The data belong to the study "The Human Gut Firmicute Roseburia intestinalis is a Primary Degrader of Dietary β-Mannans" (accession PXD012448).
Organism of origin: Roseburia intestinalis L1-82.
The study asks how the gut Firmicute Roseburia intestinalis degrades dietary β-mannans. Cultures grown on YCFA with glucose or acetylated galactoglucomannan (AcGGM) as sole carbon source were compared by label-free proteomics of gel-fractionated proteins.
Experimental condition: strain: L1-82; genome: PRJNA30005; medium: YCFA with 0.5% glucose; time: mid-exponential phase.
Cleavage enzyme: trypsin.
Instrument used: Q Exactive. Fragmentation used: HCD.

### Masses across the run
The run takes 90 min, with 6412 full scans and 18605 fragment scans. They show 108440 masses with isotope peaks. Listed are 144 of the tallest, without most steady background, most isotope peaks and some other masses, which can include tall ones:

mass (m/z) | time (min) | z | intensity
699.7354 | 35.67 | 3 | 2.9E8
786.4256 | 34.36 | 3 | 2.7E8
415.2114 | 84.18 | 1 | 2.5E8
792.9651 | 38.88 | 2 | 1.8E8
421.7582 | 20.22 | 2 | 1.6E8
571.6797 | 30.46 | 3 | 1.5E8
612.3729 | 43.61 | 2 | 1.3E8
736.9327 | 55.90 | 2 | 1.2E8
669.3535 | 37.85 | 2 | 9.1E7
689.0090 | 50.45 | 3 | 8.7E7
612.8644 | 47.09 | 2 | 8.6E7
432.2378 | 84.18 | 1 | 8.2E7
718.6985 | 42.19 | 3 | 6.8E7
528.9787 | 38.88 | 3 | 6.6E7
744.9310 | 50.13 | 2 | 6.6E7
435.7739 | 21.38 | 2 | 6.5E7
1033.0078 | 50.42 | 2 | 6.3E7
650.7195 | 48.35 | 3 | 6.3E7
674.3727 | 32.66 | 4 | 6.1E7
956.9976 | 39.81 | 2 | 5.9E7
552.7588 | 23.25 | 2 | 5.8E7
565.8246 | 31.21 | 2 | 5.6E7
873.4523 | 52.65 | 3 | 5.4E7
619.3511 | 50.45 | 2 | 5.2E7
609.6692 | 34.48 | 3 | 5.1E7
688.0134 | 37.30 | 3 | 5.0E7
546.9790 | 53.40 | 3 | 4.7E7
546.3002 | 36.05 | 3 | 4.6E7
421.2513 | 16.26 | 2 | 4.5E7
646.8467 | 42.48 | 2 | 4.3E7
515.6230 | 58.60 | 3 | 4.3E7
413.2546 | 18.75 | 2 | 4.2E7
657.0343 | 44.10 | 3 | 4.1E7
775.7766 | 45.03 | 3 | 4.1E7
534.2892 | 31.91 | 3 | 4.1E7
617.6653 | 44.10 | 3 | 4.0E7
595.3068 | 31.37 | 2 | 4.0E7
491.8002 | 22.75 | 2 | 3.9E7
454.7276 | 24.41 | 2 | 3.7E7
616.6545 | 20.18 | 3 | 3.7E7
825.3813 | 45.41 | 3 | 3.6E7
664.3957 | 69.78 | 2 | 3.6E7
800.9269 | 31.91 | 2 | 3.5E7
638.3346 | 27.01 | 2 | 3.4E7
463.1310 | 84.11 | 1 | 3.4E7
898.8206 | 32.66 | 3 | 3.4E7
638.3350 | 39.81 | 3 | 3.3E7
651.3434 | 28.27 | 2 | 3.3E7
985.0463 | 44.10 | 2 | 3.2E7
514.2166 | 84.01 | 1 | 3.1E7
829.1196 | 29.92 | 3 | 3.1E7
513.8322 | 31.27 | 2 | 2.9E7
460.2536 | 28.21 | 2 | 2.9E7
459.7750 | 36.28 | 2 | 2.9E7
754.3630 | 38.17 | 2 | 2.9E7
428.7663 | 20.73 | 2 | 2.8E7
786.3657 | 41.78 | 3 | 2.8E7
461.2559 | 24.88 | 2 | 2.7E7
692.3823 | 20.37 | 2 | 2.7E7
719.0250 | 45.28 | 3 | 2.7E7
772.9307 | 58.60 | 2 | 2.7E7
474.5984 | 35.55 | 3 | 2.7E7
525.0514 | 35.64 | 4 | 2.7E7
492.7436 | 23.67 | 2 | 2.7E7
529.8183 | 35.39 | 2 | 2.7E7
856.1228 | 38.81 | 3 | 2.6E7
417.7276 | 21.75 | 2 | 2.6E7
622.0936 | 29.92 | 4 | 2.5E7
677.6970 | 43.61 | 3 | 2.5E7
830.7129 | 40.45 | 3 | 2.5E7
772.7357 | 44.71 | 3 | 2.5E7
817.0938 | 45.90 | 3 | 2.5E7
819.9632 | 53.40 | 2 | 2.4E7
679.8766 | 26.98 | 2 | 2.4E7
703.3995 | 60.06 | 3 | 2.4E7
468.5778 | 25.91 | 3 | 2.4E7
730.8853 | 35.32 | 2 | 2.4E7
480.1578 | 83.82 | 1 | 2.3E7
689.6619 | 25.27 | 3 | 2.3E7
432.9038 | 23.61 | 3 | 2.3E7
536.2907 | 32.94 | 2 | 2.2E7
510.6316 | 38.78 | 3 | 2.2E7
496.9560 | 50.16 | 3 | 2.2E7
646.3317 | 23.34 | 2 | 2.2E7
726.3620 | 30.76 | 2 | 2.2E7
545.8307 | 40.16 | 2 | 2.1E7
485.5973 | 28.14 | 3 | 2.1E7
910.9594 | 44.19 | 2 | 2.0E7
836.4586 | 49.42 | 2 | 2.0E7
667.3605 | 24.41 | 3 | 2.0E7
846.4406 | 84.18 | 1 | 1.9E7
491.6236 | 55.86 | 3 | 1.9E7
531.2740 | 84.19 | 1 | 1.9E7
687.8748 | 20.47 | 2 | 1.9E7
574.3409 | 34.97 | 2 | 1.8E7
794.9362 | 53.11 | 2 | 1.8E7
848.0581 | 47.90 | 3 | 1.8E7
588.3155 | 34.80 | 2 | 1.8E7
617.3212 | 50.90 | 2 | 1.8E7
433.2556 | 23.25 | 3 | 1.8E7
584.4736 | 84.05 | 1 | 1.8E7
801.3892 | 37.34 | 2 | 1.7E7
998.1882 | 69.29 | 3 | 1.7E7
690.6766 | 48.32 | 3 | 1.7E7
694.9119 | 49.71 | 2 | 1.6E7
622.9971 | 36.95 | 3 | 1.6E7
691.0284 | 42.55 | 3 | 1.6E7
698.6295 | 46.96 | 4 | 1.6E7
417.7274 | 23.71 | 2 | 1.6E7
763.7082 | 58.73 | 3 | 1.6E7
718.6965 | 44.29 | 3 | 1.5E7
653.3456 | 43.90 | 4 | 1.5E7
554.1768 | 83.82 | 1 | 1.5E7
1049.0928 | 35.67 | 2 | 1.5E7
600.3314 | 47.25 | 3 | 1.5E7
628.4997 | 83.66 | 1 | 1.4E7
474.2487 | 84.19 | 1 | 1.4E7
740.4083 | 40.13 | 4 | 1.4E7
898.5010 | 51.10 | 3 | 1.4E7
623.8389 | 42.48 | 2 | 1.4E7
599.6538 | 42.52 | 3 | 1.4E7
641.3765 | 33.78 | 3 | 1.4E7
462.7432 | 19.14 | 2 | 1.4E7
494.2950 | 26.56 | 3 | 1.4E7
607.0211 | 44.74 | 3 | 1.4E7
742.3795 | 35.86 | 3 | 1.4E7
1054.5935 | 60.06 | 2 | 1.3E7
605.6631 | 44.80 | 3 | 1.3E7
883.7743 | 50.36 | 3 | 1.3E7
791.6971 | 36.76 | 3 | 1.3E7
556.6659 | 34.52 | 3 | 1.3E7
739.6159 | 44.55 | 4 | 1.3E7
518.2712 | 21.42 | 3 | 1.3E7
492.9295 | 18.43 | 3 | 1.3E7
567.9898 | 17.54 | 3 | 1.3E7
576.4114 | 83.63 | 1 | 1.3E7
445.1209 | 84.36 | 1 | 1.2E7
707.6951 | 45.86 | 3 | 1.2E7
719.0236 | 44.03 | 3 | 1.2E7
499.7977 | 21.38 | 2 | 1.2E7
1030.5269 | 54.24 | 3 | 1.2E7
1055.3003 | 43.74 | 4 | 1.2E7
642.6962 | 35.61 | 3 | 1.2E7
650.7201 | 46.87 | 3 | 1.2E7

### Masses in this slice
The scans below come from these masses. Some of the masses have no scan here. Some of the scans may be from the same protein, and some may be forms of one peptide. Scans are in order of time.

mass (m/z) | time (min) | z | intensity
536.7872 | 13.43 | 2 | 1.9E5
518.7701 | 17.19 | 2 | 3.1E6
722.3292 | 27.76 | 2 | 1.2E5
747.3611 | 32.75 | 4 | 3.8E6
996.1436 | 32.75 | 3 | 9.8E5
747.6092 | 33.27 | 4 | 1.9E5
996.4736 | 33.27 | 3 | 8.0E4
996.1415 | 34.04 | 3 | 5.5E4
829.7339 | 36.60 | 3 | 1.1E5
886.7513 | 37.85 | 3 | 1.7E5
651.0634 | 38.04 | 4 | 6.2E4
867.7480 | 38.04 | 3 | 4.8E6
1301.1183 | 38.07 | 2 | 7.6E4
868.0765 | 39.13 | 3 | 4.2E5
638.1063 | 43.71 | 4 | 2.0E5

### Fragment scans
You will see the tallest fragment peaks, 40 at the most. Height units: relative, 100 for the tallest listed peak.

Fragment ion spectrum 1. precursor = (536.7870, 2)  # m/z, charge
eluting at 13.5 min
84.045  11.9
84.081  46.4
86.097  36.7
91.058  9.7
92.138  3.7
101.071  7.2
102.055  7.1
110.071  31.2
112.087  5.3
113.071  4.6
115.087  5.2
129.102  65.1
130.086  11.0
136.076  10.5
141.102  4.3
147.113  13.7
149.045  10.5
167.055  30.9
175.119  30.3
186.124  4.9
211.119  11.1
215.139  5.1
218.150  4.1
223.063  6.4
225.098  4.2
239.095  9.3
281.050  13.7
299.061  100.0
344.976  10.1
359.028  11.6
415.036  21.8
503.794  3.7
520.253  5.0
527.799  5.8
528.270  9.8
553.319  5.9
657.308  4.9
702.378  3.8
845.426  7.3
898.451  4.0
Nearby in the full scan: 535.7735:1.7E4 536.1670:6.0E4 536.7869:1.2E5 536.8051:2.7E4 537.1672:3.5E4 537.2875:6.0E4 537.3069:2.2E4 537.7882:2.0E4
Peptide call: ARYEHLQR
How sure: very strong
Source protein: Pyruvate:ferredoxin oxidoreductase (nifJ, C7GD83)
Matched peaks: 86.097 -> imm(L/I), 110.071 -> imm(H), 175.119 -> y1, 84.045 -> imm(E-H2O), 211.119 -> b2-NH3, 136.076 -> imm(Y), 528.270 -> precursor-NH3^2, 845.426 -> y6, 101.071 -> imm(Q), 102.055 -> imm(E), 553.319 -> y4, 112.087 -> imm(R-NH3), 520.253 -> b4, 657.308 -> b5, 898.451 -> b7

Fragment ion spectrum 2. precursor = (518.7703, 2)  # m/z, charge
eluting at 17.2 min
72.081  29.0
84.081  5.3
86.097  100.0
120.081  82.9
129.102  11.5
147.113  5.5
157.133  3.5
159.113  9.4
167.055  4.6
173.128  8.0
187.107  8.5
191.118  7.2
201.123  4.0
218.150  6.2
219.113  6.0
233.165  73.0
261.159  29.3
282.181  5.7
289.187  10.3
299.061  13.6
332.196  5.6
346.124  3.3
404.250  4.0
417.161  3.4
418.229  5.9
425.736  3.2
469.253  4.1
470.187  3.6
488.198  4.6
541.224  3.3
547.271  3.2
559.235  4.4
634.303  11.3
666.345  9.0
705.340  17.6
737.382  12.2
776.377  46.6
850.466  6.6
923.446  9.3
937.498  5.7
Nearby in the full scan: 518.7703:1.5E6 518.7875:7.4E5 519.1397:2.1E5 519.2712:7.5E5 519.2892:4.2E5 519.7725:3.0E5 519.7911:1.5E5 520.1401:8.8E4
Peptide call: LFAASEEAAK
How sure: very strong
Source protein: Pyruvate:ferredoxin oxidoreductase (nifJ, C7GD83)
Matched peaks: 86.097 -> imm(L/I), 120.081 -> imm(F), 233.165 -> a2, 776.377 -> y8, 261.159 -> b2, 705.340 -> y7, 129.102 -> y1-H2O, 634.303 -> y6, 289.187 -> y3, 923.446 -> y9, 191.118 -> int FA-CO, 218.150 -> y2, 219.113 -> int FA, 418.229 -> y4, 332.196 -> b3, 147.113 -> y1, 84.081 -> imm(K-NH3), 201.123 -> y2-NH3, 417.161 -> int ASEE, 346.124 -> int SEE, 547.271 -> y5

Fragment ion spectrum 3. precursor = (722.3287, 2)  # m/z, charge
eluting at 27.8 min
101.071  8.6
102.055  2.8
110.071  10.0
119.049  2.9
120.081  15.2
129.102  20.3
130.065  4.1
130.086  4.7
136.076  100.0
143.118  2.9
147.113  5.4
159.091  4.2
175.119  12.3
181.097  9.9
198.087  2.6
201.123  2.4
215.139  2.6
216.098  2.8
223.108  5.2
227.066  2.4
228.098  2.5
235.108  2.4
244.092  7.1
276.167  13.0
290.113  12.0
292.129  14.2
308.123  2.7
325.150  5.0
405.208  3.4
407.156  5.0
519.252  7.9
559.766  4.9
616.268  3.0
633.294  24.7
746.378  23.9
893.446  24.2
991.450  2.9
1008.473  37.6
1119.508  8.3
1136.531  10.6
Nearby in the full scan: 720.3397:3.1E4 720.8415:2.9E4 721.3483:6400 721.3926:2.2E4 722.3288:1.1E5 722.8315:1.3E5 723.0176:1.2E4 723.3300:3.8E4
Peptide call: GSYQDFLNNETR
How sure: very strong
Source protein: Pyruvate:ferredoxin oxidoreductase (nifJ, C7GD83)
Matched peaks: 136.076 -> imm(Y), 1008.473 -> y8, 633.294 -> y5, 893.446 -> y7, 746.378 -> y6, 120.081 -> imm(F), 292.129 -> int YQ, 276.167 -> y2, 175.119 -> y1, 290.113 -> b3-H2O, 1136.531 -> y9, 101.071 -> imm(Q), 1119.508 -> y9-NH3, 519.252 -> y4, 244.092 -> int QD, 407.156 -> int YQD, 559.766 -> y9-H2O^2, 405.208 -> y3, 616.268 -> y5-NH3, 991.450 -> y8-NH3, 102.055 -> imm(E), 216.098 -> int QD-CO, 308.123 -> b3

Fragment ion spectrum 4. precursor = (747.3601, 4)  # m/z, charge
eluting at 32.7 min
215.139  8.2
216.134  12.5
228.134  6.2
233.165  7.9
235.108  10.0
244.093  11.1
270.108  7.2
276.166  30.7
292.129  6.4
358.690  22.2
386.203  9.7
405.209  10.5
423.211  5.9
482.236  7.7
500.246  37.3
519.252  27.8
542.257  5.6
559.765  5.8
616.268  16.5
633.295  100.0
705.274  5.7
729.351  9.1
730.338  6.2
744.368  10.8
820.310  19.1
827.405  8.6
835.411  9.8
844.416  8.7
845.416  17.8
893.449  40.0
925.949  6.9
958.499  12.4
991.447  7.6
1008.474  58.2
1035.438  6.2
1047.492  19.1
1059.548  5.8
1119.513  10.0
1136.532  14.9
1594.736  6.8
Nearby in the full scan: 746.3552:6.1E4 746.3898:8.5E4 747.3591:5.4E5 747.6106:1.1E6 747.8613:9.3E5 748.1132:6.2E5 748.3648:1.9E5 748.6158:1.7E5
Against scan 3, this peptide measures about 1542.77 Da heavier. The peaks in common include that scan's y2, y3, y4, y5, y7, y8 and y9.
Peptide call: AEGKNPFTLTSKPGDGSYQDFLNNETR
How sure: very strong
Source protein: Pyruvate:ferredoxin oxidoreductase (nifJ, C7GD83)
Matched peaks: 633.295 -> y5, 1008.474 -> y8, 893.449 -> y7, 500.246 -> b5, 276.166 -> y2, 519.252 -> y4, 1047.492 -> b20^2, 845.416 -> b8, 616.268 -> y5-NH3, 1136.532 -> y9, 216.134 -> int SK, 958.499 -> b9, 244.093 -> int QD, 744.368 -> b7, 405.209 -> y3, 1119.513 -> y9-NH3, 835.411 -> b17-H2O^2, 386.203 -> b4, 729.351 -> y6-NH3, 844.416 -> b17^2, 827.405 -> b8-H2O, 215.139 -> int TL, 482.236 -> b5-H2O, 991.447 -> y8-NH3, 270.108 -> int PGD, 925.949 -> b18^2, 292.129 -> int YQ, 228.134 -> int LN, 423.211 -> b8^2, 559.765 -> y9-H2O^2, 1059.548 -> b10

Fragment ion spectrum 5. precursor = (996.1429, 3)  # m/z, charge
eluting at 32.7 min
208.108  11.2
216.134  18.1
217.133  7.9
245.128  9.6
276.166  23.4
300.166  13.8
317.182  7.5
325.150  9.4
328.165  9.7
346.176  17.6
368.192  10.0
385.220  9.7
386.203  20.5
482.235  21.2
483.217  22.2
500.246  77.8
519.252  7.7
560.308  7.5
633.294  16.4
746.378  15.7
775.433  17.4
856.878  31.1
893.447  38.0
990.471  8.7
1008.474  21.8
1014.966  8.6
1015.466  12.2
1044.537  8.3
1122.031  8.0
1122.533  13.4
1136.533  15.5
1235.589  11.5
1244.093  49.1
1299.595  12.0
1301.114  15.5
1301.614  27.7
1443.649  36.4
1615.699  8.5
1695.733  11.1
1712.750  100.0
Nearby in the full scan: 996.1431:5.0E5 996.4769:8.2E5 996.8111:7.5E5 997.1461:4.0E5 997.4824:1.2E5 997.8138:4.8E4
The same neutral mass as scan 4, at another charge and at about the same time. Shared peaks include that scan's b4, b5, y2, y4, y5, y7, y8 and y9.
Peptide call: AEGKNPFTLTSKPGDGSYQDFLNNETR
How sure: very strong
Source protein: Pyruvate:ferredoxin oxidoreductase (nifJ, C7GD83)
Matched peaks: 1712.750 -> y15, 500.246 -> b5, 1244.093 -> y22^2, 893.447 -> y7, 1443.649 -> y12, 856.878 -> y15^2, 1301.614 -> y23^2+i, 276.166 -> y2, 483.217 -> b5-NH3, 1008.474 -> y8, 482.235 -> b5-H2O, 386.203 -> b4, 216.134 -> int SK, 346.176 -> int PFT, 633.294 -> y5, 746.378 -> y6, 1301.114 -> y23^2, 1136.533 -> y9, 300.166 -> int GKN, 1122.533 -> y20^2+i, 1015.466 -> y18^2+i, 1299.595 -> y10, 1235.589 -> y22-NH3^2, 1695.733 -> y15-NH3, 368.192 -> b4-H2O, 328.165 -> int PFT-H2O, 245.128 -> int PF, 990.471 -> precursor-NH3^3, 1014.966 -> y18^2, 1615.699 -> y14, 1122.031 -> y20^2, 217.133 -> int PF-CO, 519.252 -> y4, 560.308 -> int PFTLT, 317.182 -> int TSK

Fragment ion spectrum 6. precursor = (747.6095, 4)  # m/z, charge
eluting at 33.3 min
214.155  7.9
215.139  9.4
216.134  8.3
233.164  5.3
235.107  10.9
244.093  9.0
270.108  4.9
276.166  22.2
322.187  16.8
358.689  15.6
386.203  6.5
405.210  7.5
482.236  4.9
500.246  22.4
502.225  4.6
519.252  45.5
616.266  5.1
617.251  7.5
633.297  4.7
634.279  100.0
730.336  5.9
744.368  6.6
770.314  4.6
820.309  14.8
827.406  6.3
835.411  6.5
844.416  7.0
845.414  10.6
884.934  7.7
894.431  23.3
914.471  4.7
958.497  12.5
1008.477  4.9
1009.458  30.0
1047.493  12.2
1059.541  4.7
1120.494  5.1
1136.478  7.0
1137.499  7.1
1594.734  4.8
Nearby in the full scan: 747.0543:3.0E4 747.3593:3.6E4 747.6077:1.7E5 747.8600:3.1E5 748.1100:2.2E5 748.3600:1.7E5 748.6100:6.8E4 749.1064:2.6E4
Relative to scan 4, this peptide measures about 1.00 Da heavier. Recurring here: that scan's b8, b9, b10, b17^2, b20^2, y2, y3 and y4. Shifted by that mass: scan 4's y5 to 634.279, y7 to 894.431, y8 to 1009.458.
Peptide call: AEGKNPFTLTSKPGDGSYQDFLN[+0.9840]NETR
How sure: strong
Source protein: Pyruvate:ferredoxin oxidoreductase (nifJ, C7GD83)
Matched peaks: 634.279 -> y5, 519.252 -> y4, 1009.458 -> y8, 894.431 -> y7, 500.246 -> b5, 276.166 -> y2, 958.497 -> b9, 1047.493 -> b20^2, 845.414 -> b8, 215.139 -> int TL, 244.093 -> int QD, 216.134 -> int SK, 405.210 -> y3, 617.251 -> y5-NH3, 844.416 -> b17^2, 744.368 -> b7, 835.411 -> b17-H2O^2, 386.203 -> b4, 827.406 -> b8-H2O, 730.336 -> y6-NH3, 1120.494 -> y9-NH3, 616.266 -> y5-H2O, 270.108 -> int PGD, 482.236 -> b5-H2O, 1059.541 -> b10, 502.225 -> y4-NH3

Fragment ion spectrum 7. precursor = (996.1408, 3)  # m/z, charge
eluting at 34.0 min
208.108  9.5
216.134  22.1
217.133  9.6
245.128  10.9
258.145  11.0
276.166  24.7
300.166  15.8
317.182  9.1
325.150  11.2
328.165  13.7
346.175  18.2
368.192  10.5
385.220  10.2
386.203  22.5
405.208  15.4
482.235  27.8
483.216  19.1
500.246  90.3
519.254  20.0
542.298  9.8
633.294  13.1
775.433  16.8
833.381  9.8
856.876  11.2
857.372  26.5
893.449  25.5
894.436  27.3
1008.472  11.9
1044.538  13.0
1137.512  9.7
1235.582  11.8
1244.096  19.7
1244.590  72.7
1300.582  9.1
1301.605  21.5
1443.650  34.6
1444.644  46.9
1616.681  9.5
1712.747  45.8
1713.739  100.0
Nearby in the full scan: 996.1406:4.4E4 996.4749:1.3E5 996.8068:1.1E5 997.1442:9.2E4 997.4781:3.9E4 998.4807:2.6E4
The same precursor as scan 5. Recurring here: that scan's y4, y5, y7, y8, y12, y15, y15^2 and y22^2.
Peptide call: AEGKNPFTLTSKPGDGSYQDFLNNETR
How sure: strong
Source protein: Pyruvate:ferredoxin oxidoreductase (nifJ, C7GD83)
Matched peaks: 500.246 -> b5, 1444.644 -> y12+i, 1712.747 -> y15, 1443.650 -> y12, 482.235 -> b5-H2O, 893.449 -> y7, 276.166 -> y2, 386.203 -> b4, 216.134 -> int SK, 519.254 -> y4, 1244.096 -> y22^2, 483.216 -> b5-NH3, 346.175 -> int PFT, 300.166 -> int GKN, 405.208 -> y3, 328.165 -> int PFT-H2O, 633.294 -> y5, 1008.472 -> y8, 1235.582 -> y22-NH3^2, 856.876 -> y15^2, 245.128 -> int PF, 368.192 -> b4-H2O, 217.133 -> int PF-CO, 317.182 -> int TSK

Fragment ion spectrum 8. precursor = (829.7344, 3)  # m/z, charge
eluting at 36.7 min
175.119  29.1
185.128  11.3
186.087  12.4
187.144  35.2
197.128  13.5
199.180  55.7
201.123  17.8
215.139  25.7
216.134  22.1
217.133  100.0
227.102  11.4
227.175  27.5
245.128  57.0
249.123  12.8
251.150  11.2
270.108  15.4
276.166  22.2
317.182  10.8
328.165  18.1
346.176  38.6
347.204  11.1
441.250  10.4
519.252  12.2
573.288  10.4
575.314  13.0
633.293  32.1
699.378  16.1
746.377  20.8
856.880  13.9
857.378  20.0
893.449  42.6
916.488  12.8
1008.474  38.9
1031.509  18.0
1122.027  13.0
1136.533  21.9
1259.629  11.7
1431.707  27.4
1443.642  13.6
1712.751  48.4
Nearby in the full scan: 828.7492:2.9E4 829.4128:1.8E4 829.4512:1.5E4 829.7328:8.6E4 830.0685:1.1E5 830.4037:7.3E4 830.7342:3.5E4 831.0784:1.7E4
Against scan 7, this peptide measures about 499.22 Da lighter. Shared peaks include scan 7's y2, y4, y5, y7, y8, y12, y15 and y15^2.
Peptide call: PFTLTSKPGDGSYQDFLNNETR
How sure: very strong
Source protein: Pyruvate:ferredoxin oxidoreductase (nifJ, C7GD83)
Matched peaks: 217.133 -> a2, 245.128 -> b2, 1712.751 -> y15, 893.449 -> y7, 1008.474 -> y8, 346.176 -> b3, 187.144 -> int TL-CO, 633.293 -> y5, 175.119 -> y1, 215.139 -> int TL, 276.166 -> y2, 216.134 -> int SK, 1136.533 -> y9, 746.377 -> y6, 857.378 -> y15^2+i, 328.165 -> b3-H2O, 270.108 -> int PGD, 856.880 -> y15^2, 1443.642 -> y12, 197.128 -> int TL-H2O, 1122.027 -> y20^2, 249.123 -> int FT, 519.252 -> y4, 317.182 -> int TSK, 441.250 -> b4-H2O

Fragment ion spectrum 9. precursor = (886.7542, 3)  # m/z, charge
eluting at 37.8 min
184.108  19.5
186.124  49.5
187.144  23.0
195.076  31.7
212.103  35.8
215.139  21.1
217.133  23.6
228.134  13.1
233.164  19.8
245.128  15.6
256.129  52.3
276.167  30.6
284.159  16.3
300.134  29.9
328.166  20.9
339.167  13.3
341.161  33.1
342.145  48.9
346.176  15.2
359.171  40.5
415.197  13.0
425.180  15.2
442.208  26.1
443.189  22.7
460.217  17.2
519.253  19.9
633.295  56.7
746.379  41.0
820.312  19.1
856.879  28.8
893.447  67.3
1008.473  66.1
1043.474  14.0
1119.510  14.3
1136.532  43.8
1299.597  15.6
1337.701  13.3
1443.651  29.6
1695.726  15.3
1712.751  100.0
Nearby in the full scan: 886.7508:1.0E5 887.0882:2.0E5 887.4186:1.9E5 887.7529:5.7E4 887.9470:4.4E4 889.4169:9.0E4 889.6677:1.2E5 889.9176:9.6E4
Compared with scan 8, the neutral mass is about 171.06 Da heavier. Shared peaks include scan 8's y5, y6, y7, y8, y9, y12, y15 and y15^2.
Peptide call: NPFTLTSK[+57.0215]PGDGSYQDFLNNETR
How sure: moderate
Source protein: Pyruvate:ferredoxin oxidoreductase (nifJ, C7GD83), if the peptide is right
Matched peaks: 1712.751 -> y15, 893.447 -> y7, 1008.473 -> y8, 633.295 -> y5, 342.145 -> b3-NH3, 1136.532 -> y9, 746.379 -> y6, 359.171 -> b3, 212.103 -> b2, 341.161 -> b3-H2O, 195.076 -> b2-NH3, 276.167 -> y2, 1443.651 -> y12, 856.879 -> y15^2, 442.208 -> b4-H2O, 217.133 -> int PF-CO, 187.144 -> int TL-CO, 443.189 -> b4-NH3, 215.139 -> int TL, 328.166 -> int PFT-H2O, 519.253 -> y4, 184.108 -> a2, 460.217 -> b4, 245.128 -> int PF, 1299.597 -> y10, 1695.726 -> y15-NH3, 346.176 -> int PFT, 1119.510 -> y9-NH3, 1043.474 -> y18^2, 228.134 -> int LN

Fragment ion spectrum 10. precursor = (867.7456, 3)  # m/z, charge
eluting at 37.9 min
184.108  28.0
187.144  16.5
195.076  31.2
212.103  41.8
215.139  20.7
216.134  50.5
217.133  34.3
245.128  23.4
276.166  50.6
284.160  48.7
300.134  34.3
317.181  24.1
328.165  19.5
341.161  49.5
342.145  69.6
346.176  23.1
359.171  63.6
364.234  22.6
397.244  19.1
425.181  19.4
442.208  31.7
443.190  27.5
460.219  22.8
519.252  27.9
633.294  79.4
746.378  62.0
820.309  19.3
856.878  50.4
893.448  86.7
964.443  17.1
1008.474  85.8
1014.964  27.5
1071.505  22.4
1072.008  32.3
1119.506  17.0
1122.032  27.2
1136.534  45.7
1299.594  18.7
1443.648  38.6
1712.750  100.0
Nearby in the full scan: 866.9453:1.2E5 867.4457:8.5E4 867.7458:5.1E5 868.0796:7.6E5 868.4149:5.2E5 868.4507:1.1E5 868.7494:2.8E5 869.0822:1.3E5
Relative to scan 8, the neutral mass is about 114.03 Da heavier. Recurring here: that scan's y6, y7, y8, y9, y12, y15, y15^2 and y20^2. Shifted by that mass: scan 8's b2 to 359.171 (b3 here), b3 to 460.219 (b4 here).
Peptide call: NPFTLTSKPGDGSYQDFLNNETR
How sure: very strong
Source protein: Pyruvate:ferredoxin oxidoreductase (nifJ, C7GD83)
Matched peaks: 1712.750 -> y15, 893.448 -> y7, 1008.474 -> y8, 633.294 -> y5, 342.145 -> b3-NH3, 359.171 -> b3, 746.378 -> y6, 276.166 -> y2, 216.134 -> int SK, 856.878 -> y15^2, 341.161 -> b3-H2O, 1136.534 -> y9, 212.103 -> b2, 1443.648 -> y12, 217.133 -> int PF-CO, 1072.008 -> y19^2+i, 442.208 -> b4-H2O, 195.076 -> b2-NH3, 184.108 -> a2, 519.252 -> y4, 443.190 -> b4-NH3, 1014.964 -> y18^2, 1122.032 -> y20^2, 317.181 -> int TSK, 245.128 -> int PF, 346.176 -> int PFT, 460.219 -> b4, 1071.505 -> y19^2, 215.139 -> int TL, 328.165 -> int PFT-H2O, 1299.594 -> y10, 964.443 -> y17^2, 1119.506 -> y9-NH3, 187.144 -> int TL-CO

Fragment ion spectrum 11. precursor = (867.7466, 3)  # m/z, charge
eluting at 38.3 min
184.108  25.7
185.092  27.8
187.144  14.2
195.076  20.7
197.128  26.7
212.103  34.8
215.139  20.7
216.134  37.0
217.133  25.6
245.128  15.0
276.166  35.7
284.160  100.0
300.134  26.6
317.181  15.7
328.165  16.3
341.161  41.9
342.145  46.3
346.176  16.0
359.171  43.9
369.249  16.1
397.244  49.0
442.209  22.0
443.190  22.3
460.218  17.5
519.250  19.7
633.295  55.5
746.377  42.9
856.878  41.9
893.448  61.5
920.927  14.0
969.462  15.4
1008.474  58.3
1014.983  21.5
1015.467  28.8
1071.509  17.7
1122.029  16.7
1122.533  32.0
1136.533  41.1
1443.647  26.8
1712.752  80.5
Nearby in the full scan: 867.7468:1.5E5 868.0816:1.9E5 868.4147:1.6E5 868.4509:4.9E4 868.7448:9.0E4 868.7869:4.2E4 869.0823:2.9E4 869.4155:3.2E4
The same precursor as scan 10 and at about the same time. Shared peaks include that scan's y7, y8, y9, y12, y15, y15^2, y19^2 and y20^2.
Peptide call: NPFTLTSKPGDGSYQDFLNNETR
How sure: very strong
Source protein: Pyruvate:ferredoxin oxidoreductase (nifJ, C7GD83)
Matched peaks: 1712.752 -> y15, 893.448 -> y7, 1008.474 -> y8, 633.295 -> y5, 342.145 -> b3-NH3, 359.171 -> b3, 746.377 -> y6, 341.161 -> b3-H2O, 856.878 -> y15^2, 1136.533 -> y9, 216.134 -> int SK, 276.166 -> y2, 212.103 -> b2, 1122.533 -> y20^2+i, 1443.647 -> y12, 197.128 -> int TL-H2O, 184.108 -> a2, 217.133 -> int PF-CO, 443.190 -> b4-NH3, 442.209 -> b4-H2O, 195.076 -> b2-NH3, 215.139 -> int TL, 519.250 -> y4, 1071.509 -> y19^2, 460.218 -> b4, 1122.029 -> y20^2, 328.165 -> int PFT-H2O, 346.176 -> int PFT, 317.181 -> int TSK, 245.128 -> int PF, 187.144 -> int TL-CO, 920.927 -> y16^2

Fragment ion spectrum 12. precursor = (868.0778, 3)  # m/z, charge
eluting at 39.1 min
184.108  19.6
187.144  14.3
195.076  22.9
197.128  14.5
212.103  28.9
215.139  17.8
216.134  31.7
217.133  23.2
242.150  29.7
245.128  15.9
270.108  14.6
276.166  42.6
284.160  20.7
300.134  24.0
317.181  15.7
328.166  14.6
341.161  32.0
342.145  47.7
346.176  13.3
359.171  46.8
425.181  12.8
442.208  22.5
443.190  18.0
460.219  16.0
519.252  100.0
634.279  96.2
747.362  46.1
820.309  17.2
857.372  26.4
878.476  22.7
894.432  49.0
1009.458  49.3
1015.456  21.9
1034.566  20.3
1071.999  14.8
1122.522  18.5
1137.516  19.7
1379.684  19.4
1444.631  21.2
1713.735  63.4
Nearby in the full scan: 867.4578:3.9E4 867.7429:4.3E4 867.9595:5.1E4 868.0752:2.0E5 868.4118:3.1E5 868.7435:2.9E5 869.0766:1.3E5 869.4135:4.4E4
Compared with scan 11, the neutral mass is about 0.99 Da heavier. The peaks in common include scan 11's b2, b3, b4, y2 and y4. Shifted by that mass: scan 11's y5 to 634.279, y6 to 747.362, y7 to 894.432, y8 to 1009.458, y9 to 1137.516.
Peptide call: NPFTLTSKPGDGSYQDFLN[+0.9840]NETR
How sure: strong
Source protein: Pyruvate:ferredoxin oxidoreductase (nifJ, C7GD83)
Matched peaks: 519.252 -> y4, 634.279 -> y5, 1713.735 -> y15, 1009.458 -> y8, 894.432 -> y7, 342.145 -> b3-NH3, 359.171 -> b3, 747.362 -> y6, 276.166 -> y2, 341.161 -> b3-H2O, 216.134 -> int SK, 212.103 -> b2, 857.372 -> y15^2, 217.133 -> int PF-CO, 195.076 -> b2-NH3, 442.208 -> b4-H2O, 1015.456 -> y18^2, 1444.631 -> y12, 1137.516 -> y9, 184.108 -> a2, 1122.522 -> y20^2, 443.190 -> b4-NH3, 215.139 -> int TL, 460.219 -> b4, 245.128 -> int PF, 317.181 -> int TSK, 1071.999 -> y19^2, 270.108 -> int PGD, 328.166 -> int PFT-H2O, 197.128 -> int TL-H2O, 187.144 -> int TL-CO, 346.176 -> int PFT

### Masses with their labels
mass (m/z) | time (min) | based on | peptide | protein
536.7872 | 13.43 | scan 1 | ARYEHLQR | nifJ
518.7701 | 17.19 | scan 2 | LFAASEEAAK | nifJ
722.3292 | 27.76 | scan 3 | GSYQDFLNNETR | nifJ
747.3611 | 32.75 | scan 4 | AEGKNPFTLTSKPGDGSYQDFLNNETR | nifJ
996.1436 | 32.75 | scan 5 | AEGKNPFTLTSKPGDGSYQDFLNNETR | nifJ
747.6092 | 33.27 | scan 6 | AEGKNPFTLTSKPGDGSYQDFLN[+0.9840]NETR | nifJ
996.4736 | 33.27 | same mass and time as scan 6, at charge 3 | AEGKNPFTLTSKPGDGSYQDFLN[+0.9840]NETR | nifJ
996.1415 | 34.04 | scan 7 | AEGKNPFTLTSKPGDGSYQDFLNNETR | nifJ
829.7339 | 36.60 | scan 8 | PFTLTSKPGDGSYQDFLNNETR | nifJ
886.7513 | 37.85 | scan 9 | NPFTLTSK[+57.0215]PGDGSYQDFLNNETR (uncertain) | nifJ, if the peptide is right
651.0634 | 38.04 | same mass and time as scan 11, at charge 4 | NPFTLTSKPGDGSYQDFLNNETR | nifJ
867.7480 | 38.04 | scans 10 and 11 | NPFTLTSKPGDGSYQDFLNNETR | nifJ
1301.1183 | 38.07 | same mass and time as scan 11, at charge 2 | NPFTLTSKPGDGSYQDFLNNETR | nifJ
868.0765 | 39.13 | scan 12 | NPFTLTSKPGDGSYQDFLN[+0.9840]NETR | nifJ
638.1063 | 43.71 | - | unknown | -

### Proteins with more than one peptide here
- Scans 1, 2, 3, 4, 5, 6, 7, 8, 10, 11 and 12: 6 peptides of Pyruvate:ferredoxin oxidoreductase (nifJ, C7GD83). These scans cover residues 1117-1143 and 1158-1175 of its 1181 residues. Scan 9 may belong here too.